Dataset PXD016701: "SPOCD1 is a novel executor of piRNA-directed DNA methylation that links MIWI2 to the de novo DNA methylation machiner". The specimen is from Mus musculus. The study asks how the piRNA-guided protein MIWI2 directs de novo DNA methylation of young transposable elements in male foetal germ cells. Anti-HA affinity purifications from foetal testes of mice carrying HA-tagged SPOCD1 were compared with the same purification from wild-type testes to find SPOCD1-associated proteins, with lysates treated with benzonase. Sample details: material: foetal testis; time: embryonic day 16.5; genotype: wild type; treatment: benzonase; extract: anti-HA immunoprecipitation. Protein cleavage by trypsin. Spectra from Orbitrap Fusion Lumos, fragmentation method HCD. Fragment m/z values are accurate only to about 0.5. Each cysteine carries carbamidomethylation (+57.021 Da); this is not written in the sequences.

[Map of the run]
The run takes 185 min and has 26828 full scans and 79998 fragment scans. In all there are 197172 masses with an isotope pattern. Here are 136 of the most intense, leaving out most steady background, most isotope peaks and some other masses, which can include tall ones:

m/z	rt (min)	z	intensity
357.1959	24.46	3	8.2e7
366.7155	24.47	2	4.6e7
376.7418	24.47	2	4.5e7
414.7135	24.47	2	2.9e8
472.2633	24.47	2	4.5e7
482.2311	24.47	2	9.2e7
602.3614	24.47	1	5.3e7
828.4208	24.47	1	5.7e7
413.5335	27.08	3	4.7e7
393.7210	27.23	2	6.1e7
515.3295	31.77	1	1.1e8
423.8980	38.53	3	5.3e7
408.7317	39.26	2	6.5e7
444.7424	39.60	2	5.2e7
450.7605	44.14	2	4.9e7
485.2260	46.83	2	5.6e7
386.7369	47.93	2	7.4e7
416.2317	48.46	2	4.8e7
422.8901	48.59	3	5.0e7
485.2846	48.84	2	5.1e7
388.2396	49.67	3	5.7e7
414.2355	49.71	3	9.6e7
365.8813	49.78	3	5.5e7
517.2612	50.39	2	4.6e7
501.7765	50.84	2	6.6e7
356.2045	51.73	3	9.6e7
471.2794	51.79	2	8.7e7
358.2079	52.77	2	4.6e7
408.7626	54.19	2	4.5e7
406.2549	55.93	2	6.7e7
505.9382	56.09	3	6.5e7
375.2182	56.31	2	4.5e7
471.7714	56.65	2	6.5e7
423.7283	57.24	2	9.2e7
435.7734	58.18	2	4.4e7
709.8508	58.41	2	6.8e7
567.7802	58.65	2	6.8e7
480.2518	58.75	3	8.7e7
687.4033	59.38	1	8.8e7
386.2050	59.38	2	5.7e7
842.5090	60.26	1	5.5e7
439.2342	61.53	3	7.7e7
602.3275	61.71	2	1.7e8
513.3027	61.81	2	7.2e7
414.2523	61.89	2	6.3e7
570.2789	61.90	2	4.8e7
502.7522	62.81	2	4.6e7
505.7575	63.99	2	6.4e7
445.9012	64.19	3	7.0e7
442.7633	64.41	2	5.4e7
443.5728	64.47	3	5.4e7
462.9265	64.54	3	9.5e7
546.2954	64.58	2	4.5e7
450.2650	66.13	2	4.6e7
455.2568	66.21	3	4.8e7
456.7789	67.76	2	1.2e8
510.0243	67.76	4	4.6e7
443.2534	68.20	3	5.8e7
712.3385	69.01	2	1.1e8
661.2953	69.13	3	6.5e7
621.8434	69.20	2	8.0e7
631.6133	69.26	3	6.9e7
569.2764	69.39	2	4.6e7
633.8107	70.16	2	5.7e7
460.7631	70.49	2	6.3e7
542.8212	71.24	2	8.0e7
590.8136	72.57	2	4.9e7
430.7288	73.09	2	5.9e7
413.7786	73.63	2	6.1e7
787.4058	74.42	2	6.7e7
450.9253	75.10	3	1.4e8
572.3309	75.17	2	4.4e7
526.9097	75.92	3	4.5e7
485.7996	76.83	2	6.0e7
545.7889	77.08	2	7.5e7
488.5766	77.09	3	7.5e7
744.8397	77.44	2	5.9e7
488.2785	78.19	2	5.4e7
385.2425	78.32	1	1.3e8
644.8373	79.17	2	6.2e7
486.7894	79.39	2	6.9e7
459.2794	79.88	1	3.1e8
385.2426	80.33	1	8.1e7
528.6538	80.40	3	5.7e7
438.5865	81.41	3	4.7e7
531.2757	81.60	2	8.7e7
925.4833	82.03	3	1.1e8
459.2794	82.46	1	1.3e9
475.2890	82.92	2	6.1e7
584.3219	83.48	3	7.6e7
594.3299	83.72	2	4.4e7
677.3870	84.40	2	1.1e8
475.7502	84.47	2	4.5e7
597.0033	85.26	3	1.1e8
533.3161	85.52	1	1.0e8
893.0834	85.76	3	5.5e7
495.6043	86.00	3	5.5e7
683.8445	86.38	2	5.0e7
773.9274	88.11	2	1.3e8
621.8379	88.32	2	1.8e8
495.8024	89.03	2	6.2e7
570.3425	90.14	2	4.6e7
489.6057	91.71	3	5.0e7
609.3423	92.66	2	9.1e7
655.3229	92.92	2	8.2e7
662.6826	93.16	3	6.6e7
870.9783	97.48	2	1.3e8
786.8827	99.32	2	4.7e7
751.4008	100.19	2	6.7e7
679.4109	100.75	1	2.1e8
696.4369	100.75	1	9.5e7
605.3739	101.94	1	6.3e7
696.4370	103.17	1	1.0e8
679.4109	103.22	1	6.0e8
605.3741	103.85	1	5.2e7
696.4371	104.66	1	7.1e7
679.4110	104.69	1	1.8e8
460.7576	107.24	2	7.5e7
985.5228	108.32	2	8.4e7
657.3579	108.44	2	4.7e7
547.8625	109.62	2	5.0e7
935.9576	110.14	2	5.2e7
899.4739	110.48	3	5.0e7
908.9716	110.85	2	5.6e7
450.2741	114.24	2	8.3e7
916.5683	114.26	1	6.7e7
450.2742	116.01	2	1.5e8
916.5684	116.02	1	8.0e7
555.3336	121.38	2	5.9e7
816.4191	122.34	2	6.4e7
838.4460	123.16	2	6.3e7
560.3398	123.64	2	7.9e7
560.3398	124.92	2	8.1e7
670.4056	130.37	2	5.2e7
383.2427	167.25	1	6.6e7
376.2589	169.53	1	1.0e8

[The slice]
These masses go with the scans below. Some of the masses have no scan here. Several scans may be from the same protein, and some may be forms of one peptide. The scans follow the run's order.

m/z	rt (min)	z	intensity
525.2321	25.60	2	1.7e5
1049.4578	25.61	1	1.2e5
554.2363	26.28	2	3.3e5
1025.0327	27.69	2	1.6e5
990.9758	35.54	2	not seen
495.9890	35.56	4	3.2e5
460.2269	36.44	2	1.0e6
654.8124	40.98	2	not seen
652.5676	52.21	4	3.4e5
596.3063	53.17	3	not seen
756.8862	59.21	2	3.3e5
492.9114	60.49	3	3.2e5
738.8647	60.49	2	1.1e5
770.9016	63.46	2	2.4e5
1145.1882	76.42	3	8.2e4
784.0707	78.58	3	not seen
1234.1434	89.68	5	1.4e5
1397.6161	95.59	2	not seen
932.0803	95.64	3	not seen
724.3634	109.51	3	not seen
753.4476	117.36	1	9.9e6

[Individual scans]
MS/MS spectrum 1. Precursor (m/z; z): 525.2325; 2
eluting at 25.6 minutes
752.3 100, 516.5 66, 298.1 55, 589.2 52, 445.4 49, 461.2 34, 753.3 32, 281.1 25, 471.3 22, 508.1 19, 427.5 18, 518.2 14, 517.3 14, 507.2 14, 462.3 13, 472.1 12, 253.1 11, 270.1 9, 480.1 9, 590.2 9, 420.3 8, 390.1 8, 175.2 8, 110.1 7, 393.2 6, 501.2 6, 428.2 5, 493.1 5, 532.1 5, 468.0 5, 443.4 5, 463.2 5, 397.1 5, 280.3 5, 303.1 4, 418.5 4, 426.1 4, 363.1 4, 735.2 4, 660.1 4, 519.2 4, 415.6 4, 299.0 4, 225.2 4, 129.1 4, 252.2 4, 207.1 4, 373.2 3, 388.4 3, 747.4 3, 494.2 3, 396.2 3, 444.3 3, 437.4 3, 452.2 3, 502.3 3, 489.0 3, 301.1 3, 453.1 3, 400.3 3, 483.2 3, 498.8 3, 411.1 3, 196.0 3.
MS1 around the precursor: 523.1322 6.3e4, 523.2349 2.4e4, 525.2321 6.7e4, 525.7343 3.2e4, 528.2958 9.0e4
What it could be:
1. CHYAQSQR 0.99
From: Zinc finger CCCH-type antiviral protein 1 (Zc3hav1, Q3UPF5)
What each peak is:
175.2: y1
303.1: y2
390.1: y3
518.2: y4
589.2: y5
752.3: y6
445.4: y7^2+
298.1: b2
461.2: b3
532.1: b4
660.1: b5
747.4: b6
373.2: y3-17
501.2: y4-17
281.1: b2-17
270.1: a2
516.5: p-18^2+
110.1: imm. H
462.3: b3 13C
519.2: y4 13C
590.2: y5 13C
753.3: y6 13C

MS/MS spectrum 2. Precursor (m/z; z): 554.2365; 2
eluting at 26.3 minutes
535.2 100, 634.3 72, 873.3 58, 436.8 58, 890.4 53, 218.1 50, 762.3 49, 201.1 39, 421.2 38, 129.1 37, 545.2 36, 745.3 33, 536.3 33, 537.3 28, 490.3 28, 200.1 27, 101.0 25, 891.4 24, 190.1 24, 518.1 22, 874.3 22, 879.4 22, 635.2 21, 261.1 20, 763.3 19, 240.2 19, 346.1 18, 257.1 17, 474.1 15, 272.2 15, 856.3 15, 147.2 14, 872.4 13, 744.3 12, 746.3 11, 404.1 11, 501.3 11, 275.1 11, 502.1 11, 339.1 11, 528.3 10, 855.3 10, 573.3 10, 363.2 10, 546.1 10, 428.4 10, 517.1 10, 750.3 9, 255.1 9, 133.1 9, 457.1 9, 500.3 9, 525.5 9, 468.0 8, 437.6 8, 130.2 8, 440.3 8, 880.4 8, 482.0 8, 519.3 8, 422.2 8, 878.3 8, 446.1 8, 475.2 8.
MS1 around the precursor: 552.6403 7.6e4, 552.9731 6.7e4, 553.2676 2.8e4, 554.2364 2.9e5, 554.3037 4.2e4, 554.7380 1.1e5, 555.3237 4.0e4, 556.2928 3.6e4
What it could be:
1. GCQQVNCNK 0.99
From: Zinc finger CCCH-type antiviral protein 1 (Zc3hav1, Q3UPF5)
What each peak is:
147.2: y1
261.1: y2
421.2: y3
535.2: y4
634.3: y5
762.3: y6
890.4: y7
218.1: b2
346.1: b3
474.1: b4
573.3: b5
129.1: y1-18
404.1: y3-17
518.1: y4-17
745.3: y6-17
873.3: y7-17
457.1: b4-17
190.1: a2
446.1: a4
545.2: p-18^2+
422.2: y3 13C
519.3: y4-17 13C
536.3: y4 13C
635.2: y5 13C
746.3: y6-17 13C
763.3: y6 13C
874.3: y7-17 13C
891.4: y7 13C

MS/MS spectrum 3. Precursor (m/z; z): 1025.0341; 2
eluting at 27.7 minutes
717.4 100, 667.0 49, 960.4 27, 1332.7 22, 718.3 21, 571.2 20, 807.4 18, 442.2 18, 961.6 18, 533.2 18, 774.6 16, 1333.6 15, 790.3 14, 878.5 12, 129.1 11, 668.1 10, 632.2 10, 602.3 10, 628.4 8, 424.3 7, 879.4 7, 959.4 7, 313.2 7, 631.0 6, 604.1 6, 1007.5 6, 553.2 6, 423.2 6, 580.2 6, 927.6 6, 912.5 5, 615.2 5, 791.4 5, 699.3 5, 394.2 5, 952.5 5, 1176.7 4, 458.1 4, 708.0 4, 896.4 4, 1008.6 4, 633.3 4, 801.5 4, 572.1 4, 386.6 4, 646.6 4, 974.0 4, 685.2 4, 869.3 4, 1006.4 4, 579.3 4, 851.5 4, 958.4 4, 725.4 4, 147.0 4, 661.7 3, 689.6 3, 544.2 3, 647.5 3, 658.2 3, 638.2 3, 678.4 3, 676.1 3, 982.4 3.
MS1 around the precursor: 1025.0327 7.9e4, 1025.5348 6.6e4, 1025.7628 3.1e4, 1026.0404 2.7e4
What it could be: no reliable match

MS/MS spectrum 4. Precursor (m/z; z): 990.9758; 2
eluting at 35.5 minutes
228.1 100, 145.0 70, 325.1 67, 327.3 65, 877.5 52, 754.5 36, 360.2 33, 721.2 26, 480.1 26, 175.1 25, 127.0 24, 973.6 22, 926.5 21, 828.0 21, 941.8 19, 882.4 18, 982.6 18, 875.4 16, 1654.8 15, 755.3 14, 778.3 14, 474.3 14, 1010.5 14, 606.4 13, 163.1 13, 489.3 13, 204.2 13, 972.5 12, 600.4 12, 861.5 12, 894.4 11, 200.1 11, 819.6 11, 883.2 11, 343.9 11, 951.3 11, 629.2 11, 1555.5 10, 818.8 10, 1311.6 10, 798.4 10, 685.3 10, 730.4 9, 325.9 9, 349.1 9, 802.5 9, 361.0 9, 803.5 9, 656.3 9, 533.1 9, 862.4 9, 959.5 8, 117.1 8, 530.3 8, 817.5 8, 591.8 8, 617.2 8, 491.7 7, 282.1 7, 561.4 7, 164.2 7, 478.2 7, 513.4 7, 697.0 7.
What it could be:
1. VQVVDEEGDQQHQEGKR 0.99
From: Transcription factor Sp3 (Sp3, O70494)
What each peak is:
175.1: y1
360.2: y3
489.3: y4
617.2: y5
754.5: y6
882.4: y7
1010.5: y8
591.8: y10^2+
1311.6: y11
656.3: y11^2+
1555.5: y13
778.3: y13^2+
1654.8: y14
828.0: y14^2+
877.5: y15^2+
941.8: y16^2+
228.1: b2
327.3: b3
818.8: y14-18^2+
200.1: a2
513.4: a5
361.0: y3 13C
755.3: y6 13C

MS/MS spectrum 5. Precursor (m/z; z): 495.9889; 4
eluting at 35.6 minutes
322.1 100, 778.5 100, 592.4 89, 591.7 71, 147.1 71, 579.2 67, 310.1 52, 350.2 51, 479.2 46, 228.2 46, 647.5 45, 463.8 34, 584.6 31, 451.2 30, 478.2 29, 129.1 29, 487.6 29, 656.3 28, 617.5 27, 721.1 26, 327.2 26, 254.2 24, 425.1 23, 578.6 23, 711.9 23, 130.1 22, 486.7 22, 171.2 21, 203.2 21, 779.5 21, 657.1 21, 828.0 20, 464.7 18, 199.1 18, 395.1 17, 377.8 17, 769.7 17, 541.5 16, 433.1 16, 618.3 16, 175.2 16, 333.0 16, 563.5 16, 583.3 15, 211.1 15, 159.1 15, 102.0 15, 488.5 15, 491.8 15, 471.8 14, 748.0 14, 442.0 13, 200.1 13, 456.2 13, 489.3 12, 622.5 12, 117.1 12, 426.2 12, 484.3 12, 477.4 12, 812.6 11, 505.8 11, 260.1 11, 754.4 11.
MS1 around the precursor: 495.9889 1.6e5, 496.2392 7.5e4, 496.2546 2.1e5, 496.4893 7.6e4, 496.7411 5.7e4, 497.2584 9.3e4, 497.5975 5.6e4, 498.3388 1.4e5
Same neutral mass as scan 4, at another charge and at about the same time. Recurring here: that scan's b3, y1, y5, y6, y10^2+, y11^2+, y13^2+ and y14^2+.
What it could be:
1. VQVVDEEGDQQHQEGKR 0.99
From: Transcription factor Sp3 (Sp3, O70494)
What each peak is:
175.2: y1
617.5: y5
754.4: y6
442.0: y7^2+
505.8: y8^2+
563.5: y9^2+
591.7: y10^2+
656.3: y11^2+
721.1: y12^2+
778.5: y13^2+
828.0: y14^2+
228.2: b2
327.2: b3
211.1: b2-17
541.5: b5 or b10-18^2+
491.8: p-18^4+

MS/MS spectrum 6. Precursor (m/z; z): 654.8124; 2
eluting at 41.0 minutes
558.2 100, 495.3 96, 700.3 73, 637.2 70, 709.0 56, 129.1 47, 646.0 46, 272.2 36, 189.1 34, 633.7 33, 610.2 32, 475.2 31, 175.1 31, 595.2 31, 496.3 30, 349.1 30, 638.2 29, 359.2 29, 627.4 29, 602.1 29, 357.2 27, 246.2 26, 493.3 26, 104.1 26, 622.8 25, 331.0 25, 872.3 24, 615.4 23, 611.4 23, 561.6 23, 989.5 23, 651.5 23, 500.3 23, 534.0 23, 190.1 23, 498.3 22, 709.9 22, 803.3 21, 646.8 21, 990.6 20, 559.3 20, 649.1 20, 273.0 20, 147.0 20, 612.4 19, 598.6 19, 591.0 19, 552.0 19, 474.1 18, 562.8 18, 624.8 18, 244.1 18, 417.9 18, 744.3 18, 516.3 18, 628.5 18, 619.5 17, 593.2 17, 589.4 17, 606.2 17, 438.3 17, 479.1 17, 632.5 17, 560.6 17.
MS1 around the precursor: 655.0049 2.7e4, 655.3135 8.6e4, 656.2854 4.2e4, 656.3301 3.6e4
What it could be:
1. MGMPSGHHVEVK 0.99
From: Zinc finger CCCH-type antiviral protein 1 (Zc3hav1, Q3UPF5)
What each peak is:
147.0: y1
246.2: y2
989.5: y9
495.3: y9^2+
589.4: y11^2+
189.1: b2
129.1: y1-18
357.2: y3-18
646.0: p-18^2+

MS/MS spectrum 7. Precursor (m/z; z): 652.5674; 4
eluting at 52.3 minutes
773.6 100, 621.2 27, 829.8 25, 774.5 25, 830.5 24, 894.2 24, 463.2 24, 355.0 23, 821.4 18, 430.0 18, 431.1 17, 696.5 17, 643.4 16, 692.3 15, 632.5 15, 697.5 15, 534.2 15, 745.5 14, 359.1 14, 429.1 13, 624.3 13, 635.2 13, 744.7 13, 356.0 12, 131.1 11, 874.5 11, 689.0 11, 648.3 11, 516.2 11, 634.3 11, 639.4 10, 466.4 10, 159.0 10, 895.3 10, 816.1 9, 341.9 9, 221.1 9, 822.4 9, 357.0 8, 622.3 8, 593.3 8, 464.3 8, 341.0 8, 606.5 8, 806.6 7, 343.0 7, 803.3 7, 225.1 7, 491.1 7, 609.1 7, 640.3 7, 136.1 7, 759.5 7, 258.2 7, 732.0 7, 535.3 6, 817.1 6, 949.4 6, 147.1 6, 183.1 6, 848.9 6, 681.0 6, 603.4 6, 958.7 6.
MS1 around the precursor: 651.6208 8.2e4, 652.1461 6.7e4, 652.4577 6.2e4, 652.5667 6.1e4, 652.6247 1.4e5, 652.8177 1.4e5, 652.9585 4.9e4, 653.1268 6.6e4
What it could be:
1. AGVLHDQREEAGPQGIQEASAGSGSR 0.99
From: Coiled-coil domain-containing protein 8 homolog (Ccdc8, D3YZV8)
What each peak is:
463.2: y5
534.2: y6
621.2: y7
692.3: y8
821.4: y9
949.4: y10
624.3: y13^2+
593.3: b6
632.5: b12^2+
681.0: b13^2+
744.7: b14^2+
773.6: b15^2+
829.8: b16^2+
894.2: b17^2+
958.7: b18^2+
803.3: y9-18
516.2: y6-18 or b15^3+
648.3: p-18^4+
464.3: y5 13C
535.3: y6 13C
622.3: y7 13C
822.4: y9 13C

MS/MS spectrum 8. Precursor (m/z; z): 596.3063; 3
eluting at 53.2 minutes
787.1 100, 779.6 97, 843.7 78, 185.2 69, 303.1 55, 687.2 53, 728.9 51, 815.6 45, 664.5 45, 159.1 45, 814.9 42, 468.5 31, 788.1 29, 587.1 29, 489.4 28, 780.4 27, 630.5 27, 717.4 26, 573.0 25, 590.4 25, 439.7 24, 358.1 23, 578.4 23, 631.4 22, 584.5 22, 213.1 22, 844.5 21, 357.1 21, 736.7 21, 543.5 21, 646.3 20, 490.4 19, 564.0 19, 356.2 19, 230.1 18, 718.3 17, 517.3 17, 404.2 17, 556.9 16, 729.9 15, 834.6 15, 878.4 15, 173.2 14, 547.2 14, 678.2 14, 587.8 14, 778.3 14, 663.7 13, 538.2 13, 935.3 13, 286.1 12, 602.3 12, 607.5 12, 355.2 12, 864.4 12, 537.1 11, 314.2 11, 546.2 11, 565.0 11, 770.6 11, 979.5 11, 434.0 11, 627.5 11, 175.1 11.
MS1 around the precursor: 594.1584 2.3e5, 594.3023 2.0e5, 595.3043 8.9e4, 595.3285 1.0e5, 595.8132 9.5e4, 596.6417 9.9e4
What it could be:
1. TGATENQRVEVLADQR 0.99
From: Coiled-coil domain-containing protein 8 homolog (Ccdc8, D3YZV8)
What each peak is:
175.1: y1
303.1: y2
602.3: y5
607.5: y10^2+
664.5: y11^2+
728.9: y12^2+
779.6: y13^2+
814.9: y14^2+
843.7: y15^2+
159.1: b2
230.1: b3
286.1: y2-17
590.4: p-18^3+

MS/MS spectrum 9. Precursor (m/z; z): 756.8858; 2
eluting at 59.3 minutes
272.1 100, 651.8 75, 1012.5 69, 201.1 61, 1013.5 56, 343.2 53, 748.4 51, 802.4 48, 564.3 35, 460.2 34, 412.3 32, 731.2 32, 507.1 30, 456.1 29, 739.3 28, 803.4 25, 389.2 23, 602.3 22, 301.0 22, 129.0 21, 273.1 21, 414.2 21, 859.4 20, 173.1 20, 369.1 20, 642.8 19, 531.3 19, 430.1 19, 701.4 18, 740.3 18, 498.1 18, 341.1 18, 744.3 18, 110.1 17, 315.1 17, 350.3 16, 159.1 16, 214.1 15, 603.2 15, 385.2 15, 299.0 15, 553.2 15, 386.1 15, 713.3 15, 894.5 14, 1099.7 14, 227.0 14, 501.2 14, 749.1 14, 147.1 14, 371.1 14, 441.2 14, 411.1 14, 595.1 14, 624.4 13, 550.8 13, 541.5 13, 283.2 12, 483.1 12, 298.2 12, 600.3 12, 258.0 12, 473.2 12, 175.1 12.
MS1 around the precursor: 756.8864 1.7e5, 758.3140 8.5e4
What it could be:
1. AEAAASPIAEAAANQK 0.99
From: Coiled-coil domain-containing protein 8 homolog (Ccdc8, D3YZV8)
What each peak is:
147.1: y1
389.2: y3
460.2: y4
531.3: y5
602.3: y6
731.2: y7
802.4: y8
1012.5: y10
201.1: b2
272.1: b3
343.2: b4
414.2: b5
501.2: b6
371.1: y3-18
483.1: b6-18
173.1: a2
315.1: a4
473.2: a6
803.4: y8 13C
1013.5: y10 13C

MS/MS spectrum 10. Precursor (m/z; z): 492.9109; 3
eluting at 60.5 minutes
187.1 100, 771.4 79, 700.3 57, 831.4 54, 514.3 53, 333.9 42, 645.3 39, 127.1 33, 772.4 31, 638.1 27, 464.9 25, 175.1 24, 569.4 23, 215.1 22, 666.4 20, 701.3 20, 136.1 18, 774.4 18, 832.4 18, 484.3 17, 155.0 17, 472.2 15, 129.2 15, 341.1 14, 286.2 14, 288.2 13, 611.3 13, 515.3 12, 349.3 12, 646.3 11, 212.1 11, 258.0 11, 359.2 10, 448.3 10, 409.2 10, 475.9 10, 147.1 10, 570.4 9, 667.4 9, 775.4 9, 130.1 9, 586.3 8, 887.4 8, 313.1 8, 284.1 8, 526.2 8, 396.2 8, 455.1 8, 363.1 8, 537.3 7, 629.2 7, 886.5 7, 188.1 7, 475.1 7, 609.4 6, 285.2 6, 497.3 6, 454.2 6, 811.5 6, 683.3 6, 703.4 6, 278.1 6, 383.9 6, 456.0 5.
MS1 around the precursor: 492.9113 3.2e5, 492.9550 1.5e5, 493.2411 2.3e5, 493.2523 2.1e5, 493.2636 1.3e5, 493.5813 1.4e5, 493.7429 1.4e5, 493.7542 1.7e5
What it could be:
1. DSGSDKLYYVTTK 0.90
From: CST complex subunit STN1 (Stn1, Q8K2X3)
What each peak is:
147.1: y1
349.3: y3
448.3: y4
611.3: y5
774.4: y6
887.4: y7
609.4: y10^2+
638.1: y11^2+
703.4: b7
129.2: y1-18
175.1: a2 or y3^2+
136.1: imm. Y
775.4: y6 13C

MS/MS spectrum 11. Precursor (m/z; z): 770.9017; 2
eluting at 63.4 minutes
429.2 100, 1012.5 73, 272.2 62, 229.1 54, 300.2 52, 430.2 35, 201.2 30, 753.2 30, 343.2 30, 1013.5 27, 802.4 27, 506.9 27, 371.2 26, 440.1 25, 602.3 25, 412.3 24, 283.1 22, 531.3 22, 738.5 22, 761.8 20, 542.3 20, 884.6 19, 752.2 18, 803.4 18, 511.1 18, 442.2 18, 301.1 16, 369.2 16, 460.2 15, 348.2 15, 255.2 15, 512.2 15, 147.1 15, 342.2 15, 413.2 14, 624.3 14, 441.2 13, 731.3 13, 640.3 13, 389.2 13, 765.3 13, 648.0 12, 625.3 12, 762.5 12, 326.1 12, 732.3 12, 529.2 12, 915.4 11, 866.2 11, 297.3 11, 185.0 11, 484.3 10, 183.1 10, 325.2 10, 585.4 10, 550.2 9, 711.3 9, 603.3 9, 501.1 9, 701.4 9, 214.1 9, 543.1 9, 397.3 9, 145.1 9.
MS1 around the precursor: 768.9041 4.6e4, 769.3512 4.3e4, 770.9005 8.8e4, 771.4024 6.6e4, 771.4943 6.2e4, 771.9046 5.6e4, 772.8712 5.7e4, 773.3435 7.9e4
What it could be:
1. VEAAASPIAEAAANQK 0.99
From: Coiled-coil domain-containing protein 8 homolog (Ccdc8, D3YZV8)
What each peak is:
147.1: y1
389.2: y3
460.2: y4
531.3: y5
602.3: y6
731.3: y7
802.4: y8
915.4: y9
1012.5: y10
506.9: y10^2+
229.1: b2
300.2: b3
371.2: b4
442.2: b5
529.2: b6
201.2: a2
272.2: a3
343.2: a4
761.8: p-18^2+
603.3: y6 13C
803.4: y8 13C
1013.5: y10 13C

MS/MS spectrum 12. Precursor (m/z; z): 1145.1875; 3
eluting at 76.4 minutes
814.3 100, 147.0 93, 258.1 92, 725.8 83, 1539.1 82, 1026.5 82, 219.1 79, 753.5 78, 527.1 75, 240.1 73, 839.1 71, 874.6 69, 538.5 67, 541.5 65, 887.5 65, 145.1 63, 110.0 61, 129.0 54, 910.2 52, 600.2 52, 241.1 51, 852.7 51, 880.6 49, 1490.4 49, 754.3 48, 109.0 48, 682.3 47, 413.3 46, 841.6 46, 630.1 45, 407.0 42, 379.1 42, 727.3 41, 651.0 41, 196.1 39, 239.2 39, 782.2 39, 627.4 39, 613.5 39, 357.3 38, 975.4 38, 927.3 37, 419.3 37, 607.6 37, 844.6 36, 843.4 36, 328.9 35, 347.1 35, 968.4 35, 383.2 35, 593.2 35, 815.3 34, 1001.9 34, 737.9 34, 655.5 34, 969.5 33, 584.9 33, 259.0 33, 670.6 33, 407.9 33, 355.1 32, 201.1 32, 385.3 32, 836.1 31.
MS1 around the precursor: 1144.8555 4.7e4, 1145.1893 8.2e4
What it could be:
1. EQVPPFAQGTGMPAEEHPEAAENQGAEAAANQR isolated at M+1 0.55
2. KESEHGTQTMKEYCLLPNDSSALM[Oxidation]LMFEQ 0.15
More than one peptide fits the precursor and some of the fragments.
From: Coiled-coil domain-containing protein 8 homolog (Ccdc8, D3YZV8), if the peptide is right
What each peak is (best match):
887.5: y9
814.3: y16^2+
1490.4: y29^2+
1539.1: y30^2+
258.1: b2
357.3: b3
110.0: imm. H

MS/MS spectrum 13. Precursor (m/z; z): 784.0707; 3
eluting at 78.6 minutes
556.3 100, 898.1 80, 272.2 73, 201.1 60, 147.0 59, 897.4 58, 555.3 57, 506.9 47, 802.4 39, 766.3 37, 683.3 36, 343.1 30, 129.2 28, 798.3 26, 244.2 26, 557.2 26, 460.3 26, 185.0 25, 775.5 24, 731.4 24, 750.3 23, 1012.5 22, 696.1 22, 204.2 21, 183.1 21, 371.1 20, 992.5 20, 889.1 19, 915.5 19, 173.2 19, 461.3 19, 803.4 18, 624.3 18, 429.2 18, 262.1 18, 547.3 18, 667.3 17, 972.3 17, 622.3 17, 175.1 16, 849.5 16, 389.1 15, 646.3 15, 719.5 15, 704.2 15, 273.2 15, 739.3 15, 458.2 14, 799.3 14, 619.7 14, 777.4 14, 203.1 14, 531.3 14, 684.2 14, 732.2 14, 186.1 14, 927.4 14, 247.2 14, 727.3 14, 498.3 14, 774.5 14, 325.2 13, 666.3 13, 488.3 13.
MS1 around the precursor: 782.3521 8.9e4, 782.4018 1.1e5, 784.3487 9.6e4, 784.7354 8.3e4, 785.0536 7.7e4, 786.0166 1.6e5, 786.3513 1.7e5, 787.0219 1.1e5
Relative to scan 11, this peptide measures about 809.40 Da heavier. The peaks in common include scan 11's y3, y4, y5, y7, y8, y9, y10 and y10^2+.
What it could be:
1. AEAVADPRVEAAASPIAEAAANQK 0.99
From: Coiled-coil domain-containing protein 8 homolog (Ccdc8, D3YZV8)
What each peak is:
147.0: y1
389.1: y3
460.3: y4
531.3: y5
731.4: y7
802.4: y8
915.5: y9
458.2: y9^2+
1012.5: y10
506.9: y10^2+
849.5: y17^2+
897.4: y18^2+
201.1: b2
272.2: b3
555.3: b11^2+
183.1: b2-18
173.2: a2
244.2: a3
371.1: b4 or y3-18
732.2: y7 13C
803.4: y8 13C

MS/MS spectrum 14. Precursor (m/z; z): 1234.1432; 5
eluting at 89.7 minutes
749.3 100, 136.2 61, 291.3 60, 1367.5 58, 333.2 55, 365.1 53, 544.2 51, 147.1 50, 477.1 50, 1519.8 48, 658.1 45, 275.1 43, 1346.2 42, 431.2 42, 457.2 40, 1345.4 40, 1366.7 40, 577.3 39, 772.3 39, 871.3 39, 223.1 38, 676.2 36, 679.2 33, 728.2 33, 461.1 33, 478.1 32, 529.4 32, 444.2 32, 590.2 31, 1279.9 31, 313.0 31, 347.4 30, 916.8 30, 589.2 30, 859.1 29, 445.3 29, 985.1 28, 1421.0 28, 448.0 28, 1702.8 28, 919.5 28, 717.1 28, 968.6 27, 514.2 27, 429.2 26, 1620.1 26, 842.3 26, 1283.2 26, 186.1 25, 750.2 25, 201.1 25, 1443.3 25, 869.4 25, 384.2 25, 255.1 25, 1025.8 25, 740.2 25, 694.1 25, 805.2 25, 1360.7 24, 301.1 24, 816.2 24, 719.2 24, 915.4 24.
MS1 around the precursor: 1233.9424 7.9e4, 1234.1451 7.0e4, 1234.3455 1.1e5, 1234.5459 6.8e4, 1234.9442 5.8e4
What it could be: unassigned

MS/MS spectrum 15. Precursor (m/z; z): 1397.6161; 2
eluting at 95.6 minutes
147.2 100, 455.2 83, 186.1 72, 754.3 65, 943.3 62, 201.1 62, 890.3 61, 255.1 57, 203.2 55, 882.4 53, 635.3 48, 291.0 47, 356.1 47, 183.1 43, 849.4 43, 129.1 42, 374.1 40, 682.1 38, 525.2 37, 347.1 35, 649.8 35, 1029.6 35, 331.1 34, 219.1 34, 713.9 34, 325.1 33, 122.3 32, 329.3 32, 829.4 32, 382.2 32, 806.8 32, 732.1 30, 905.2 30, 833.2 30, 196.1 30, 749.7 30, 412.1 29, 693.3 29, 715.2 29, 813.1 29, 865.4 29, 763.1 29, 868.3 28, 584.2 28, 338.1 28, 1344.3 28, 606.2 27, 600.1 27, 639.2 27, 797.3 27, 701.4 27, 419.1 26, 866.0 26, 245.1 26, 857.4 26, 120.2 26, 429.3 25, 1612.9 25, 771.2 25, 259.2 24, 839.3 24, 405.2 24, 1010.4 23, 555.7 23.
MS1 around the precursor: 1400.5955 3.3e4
What it could be:
1. NASTVSSNEYEFIELNNQDEEYAK 0.90
From: Zinc finger CCCH-type antiviral protein 1 (Zc3hav1, Q3UPF5)
What each peak is:
147.2: y1
639.2: y5
754.3: y6
882.4: y7
1612.9: y13
806.8: y13^2+
186.1: b2
374.1: b4
890.3: b9
129.1: y1-18
865.4: y7-17
255.1: b3-18
356.1: b4-18
455.2: b5-18
245.1: a3
120.2: imm. F

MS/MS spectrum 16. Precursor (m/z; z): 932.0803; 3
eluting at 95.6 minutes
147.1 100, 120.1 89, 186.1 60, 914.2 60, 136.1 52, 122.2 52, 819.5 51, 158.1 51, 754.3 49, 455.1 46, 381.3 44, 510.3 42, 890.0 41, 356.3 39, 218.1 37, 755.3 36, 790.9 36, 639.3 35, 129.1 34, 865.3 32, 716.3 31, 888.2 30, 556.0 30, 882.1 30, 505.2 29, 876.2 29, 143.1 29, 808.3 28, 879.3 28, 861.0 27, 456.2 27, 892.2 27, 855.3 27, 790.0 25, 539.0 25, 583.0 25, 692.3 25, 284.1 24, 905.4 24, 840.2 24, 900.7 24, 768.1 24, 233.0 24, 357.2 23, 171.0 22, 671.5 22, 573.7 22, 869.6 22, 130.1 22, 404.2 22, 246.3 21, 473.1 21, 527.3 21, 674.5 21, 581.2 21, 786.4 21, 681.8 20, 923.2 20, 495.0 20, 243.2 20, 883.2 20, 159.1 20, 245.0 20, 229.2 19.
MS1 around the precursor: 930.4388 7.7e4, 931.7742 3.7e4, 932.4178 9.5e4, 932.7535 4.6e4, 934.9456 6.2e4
Same neutral mass as scan 15, at another charge and at about the same time. The peaks in common include scan 15's b2, y1, y5 and y6.
What it could be:
1. NASTVSSNEYEFIELNNQDEEYAK 0.90
From: Zinc finger CCCH-type antiviral protein 1 (Zc3hav1, Q3UPF5)
What each peak is:
147.1: y1
218.1: y2
381.3: y3
510.3: y4
639.3: y5
754.3: y6
556.0: y9^2+
186.1: b2
473.1: b5
786.4: b14^2+
129.1: y1-18
158.1: a2
120.1: imm. F
136.1: imm. Y

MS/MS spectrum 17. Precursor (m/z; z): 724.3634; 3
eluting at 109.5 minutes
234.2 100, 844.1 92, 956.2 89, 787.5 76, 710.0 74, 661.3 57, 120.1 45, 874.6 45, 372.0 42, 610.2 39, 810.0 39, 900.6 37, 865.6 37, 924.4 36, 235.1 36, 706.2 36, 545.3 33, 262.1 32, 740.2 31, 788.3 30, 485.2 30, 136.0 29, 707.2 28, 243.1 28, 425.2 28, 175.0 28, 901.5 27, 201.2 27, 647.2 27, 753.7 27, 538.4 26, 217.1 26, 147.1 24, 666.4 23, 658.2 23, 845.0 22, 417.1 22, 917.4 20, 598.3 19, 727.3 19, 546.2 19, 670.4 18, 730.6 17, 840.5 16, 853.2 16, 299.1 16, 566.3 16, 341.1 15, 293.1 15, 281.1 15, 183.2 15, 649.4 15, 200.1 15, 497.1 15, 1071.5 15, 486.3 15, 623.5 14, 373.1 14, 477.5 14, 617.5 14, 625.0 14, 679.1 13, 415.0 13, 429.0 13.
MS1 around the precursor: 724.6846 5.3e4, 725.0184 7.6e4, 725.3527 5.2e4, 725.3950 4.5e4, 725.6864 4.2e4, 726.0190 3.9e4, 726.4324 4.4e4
What it could be:
1. [Acetyl]-AEELLLERCDLEIQANGR 0.99
From: Protein-glutamine gamma-glutamyltransferase 2 (Tgm2, P21981)
What each peak is:
175.0: y1
417.1: y4
545.3: y5
666.4: y11^2+
844.1: y14^2+
243.1: b2
372.0: b3
485.2: b4
598.3: b5
840.5: b7
787.5: y7 or y13^2+
900.6: y8 or y15^2+
373.1: b3 13C

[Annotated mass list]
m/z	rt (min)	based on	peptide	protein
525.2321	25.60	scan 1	CHYAQSQR	Zc3hav1
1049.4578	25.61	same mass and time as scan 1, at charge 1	CHYAQSQR	Zc3hav1
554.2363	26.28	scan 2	GCQQVNCNK	Zc3hav1
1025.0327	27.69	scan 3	no label	-
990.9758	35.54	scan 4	VQVVDEEGDQQHQEGKR	Sp3
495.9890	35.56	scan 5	VQVVDEEGDQQHQEGKR	Sp3
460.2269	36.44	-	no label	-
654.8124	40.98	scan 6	MGMPSGHHVEVK	Zc3hav1
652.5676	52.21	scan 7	AGVLHDQREEAGPQGIQEASAGSGSR	Ccdc8
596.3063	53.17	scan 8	TGATENQRVEVLADQR	Ccdc8
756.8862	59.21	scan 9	AEAAASPIAEAAANQK	Ccdc8
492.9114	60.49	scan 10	DSGSDKLYYVTTK	Stn1
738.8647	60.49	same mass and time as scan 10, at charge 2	DSGSDKLYYVTTK	Stn1
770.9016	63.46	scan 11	VEAAASPIAEAAANQK	Ccdc8
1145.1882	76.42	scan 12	EQVPPFAQGTGMPAEEHPEAAENQGAEAAANQR isolated at M+1 (uncertain)	Ccdc8, if the peptide is right
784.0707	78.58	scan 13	AEAVADPRVEAAASPIAEAAANQK	Ccdc8
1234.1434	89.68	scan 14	no label	-
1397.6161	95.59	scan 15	NASTVSSNEYEFIELNNQDEEYAK	Zc3hav1
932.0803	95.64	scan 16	NASTVSSNEYEFIELNNQDEEYAK	Zc3hav1
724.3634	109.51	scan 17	[Acetyl]-AEELLLERCDLEIQANGR	Tgm2
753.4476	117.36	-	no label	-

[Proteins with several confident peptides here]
- Scans 1, 2, 6, 15 and 16: 4 peptides of Zinc finger CCCH-type antiviral protein 1 (Zc3hav1, Q3UPF5). These scans cover residues 96-103, 369-380, 611-619 and 809-832 of its 946 residues.
- Scans 7, 8, 9, 11 and 13: 5 peptides of Coiled-coil domain-containing protein 8 homolog (Ccdc8, D3YZV8). These scans cover residues 408-423, 448-471 and 576-617 of its 685 residues. Scan 12 may belong here too.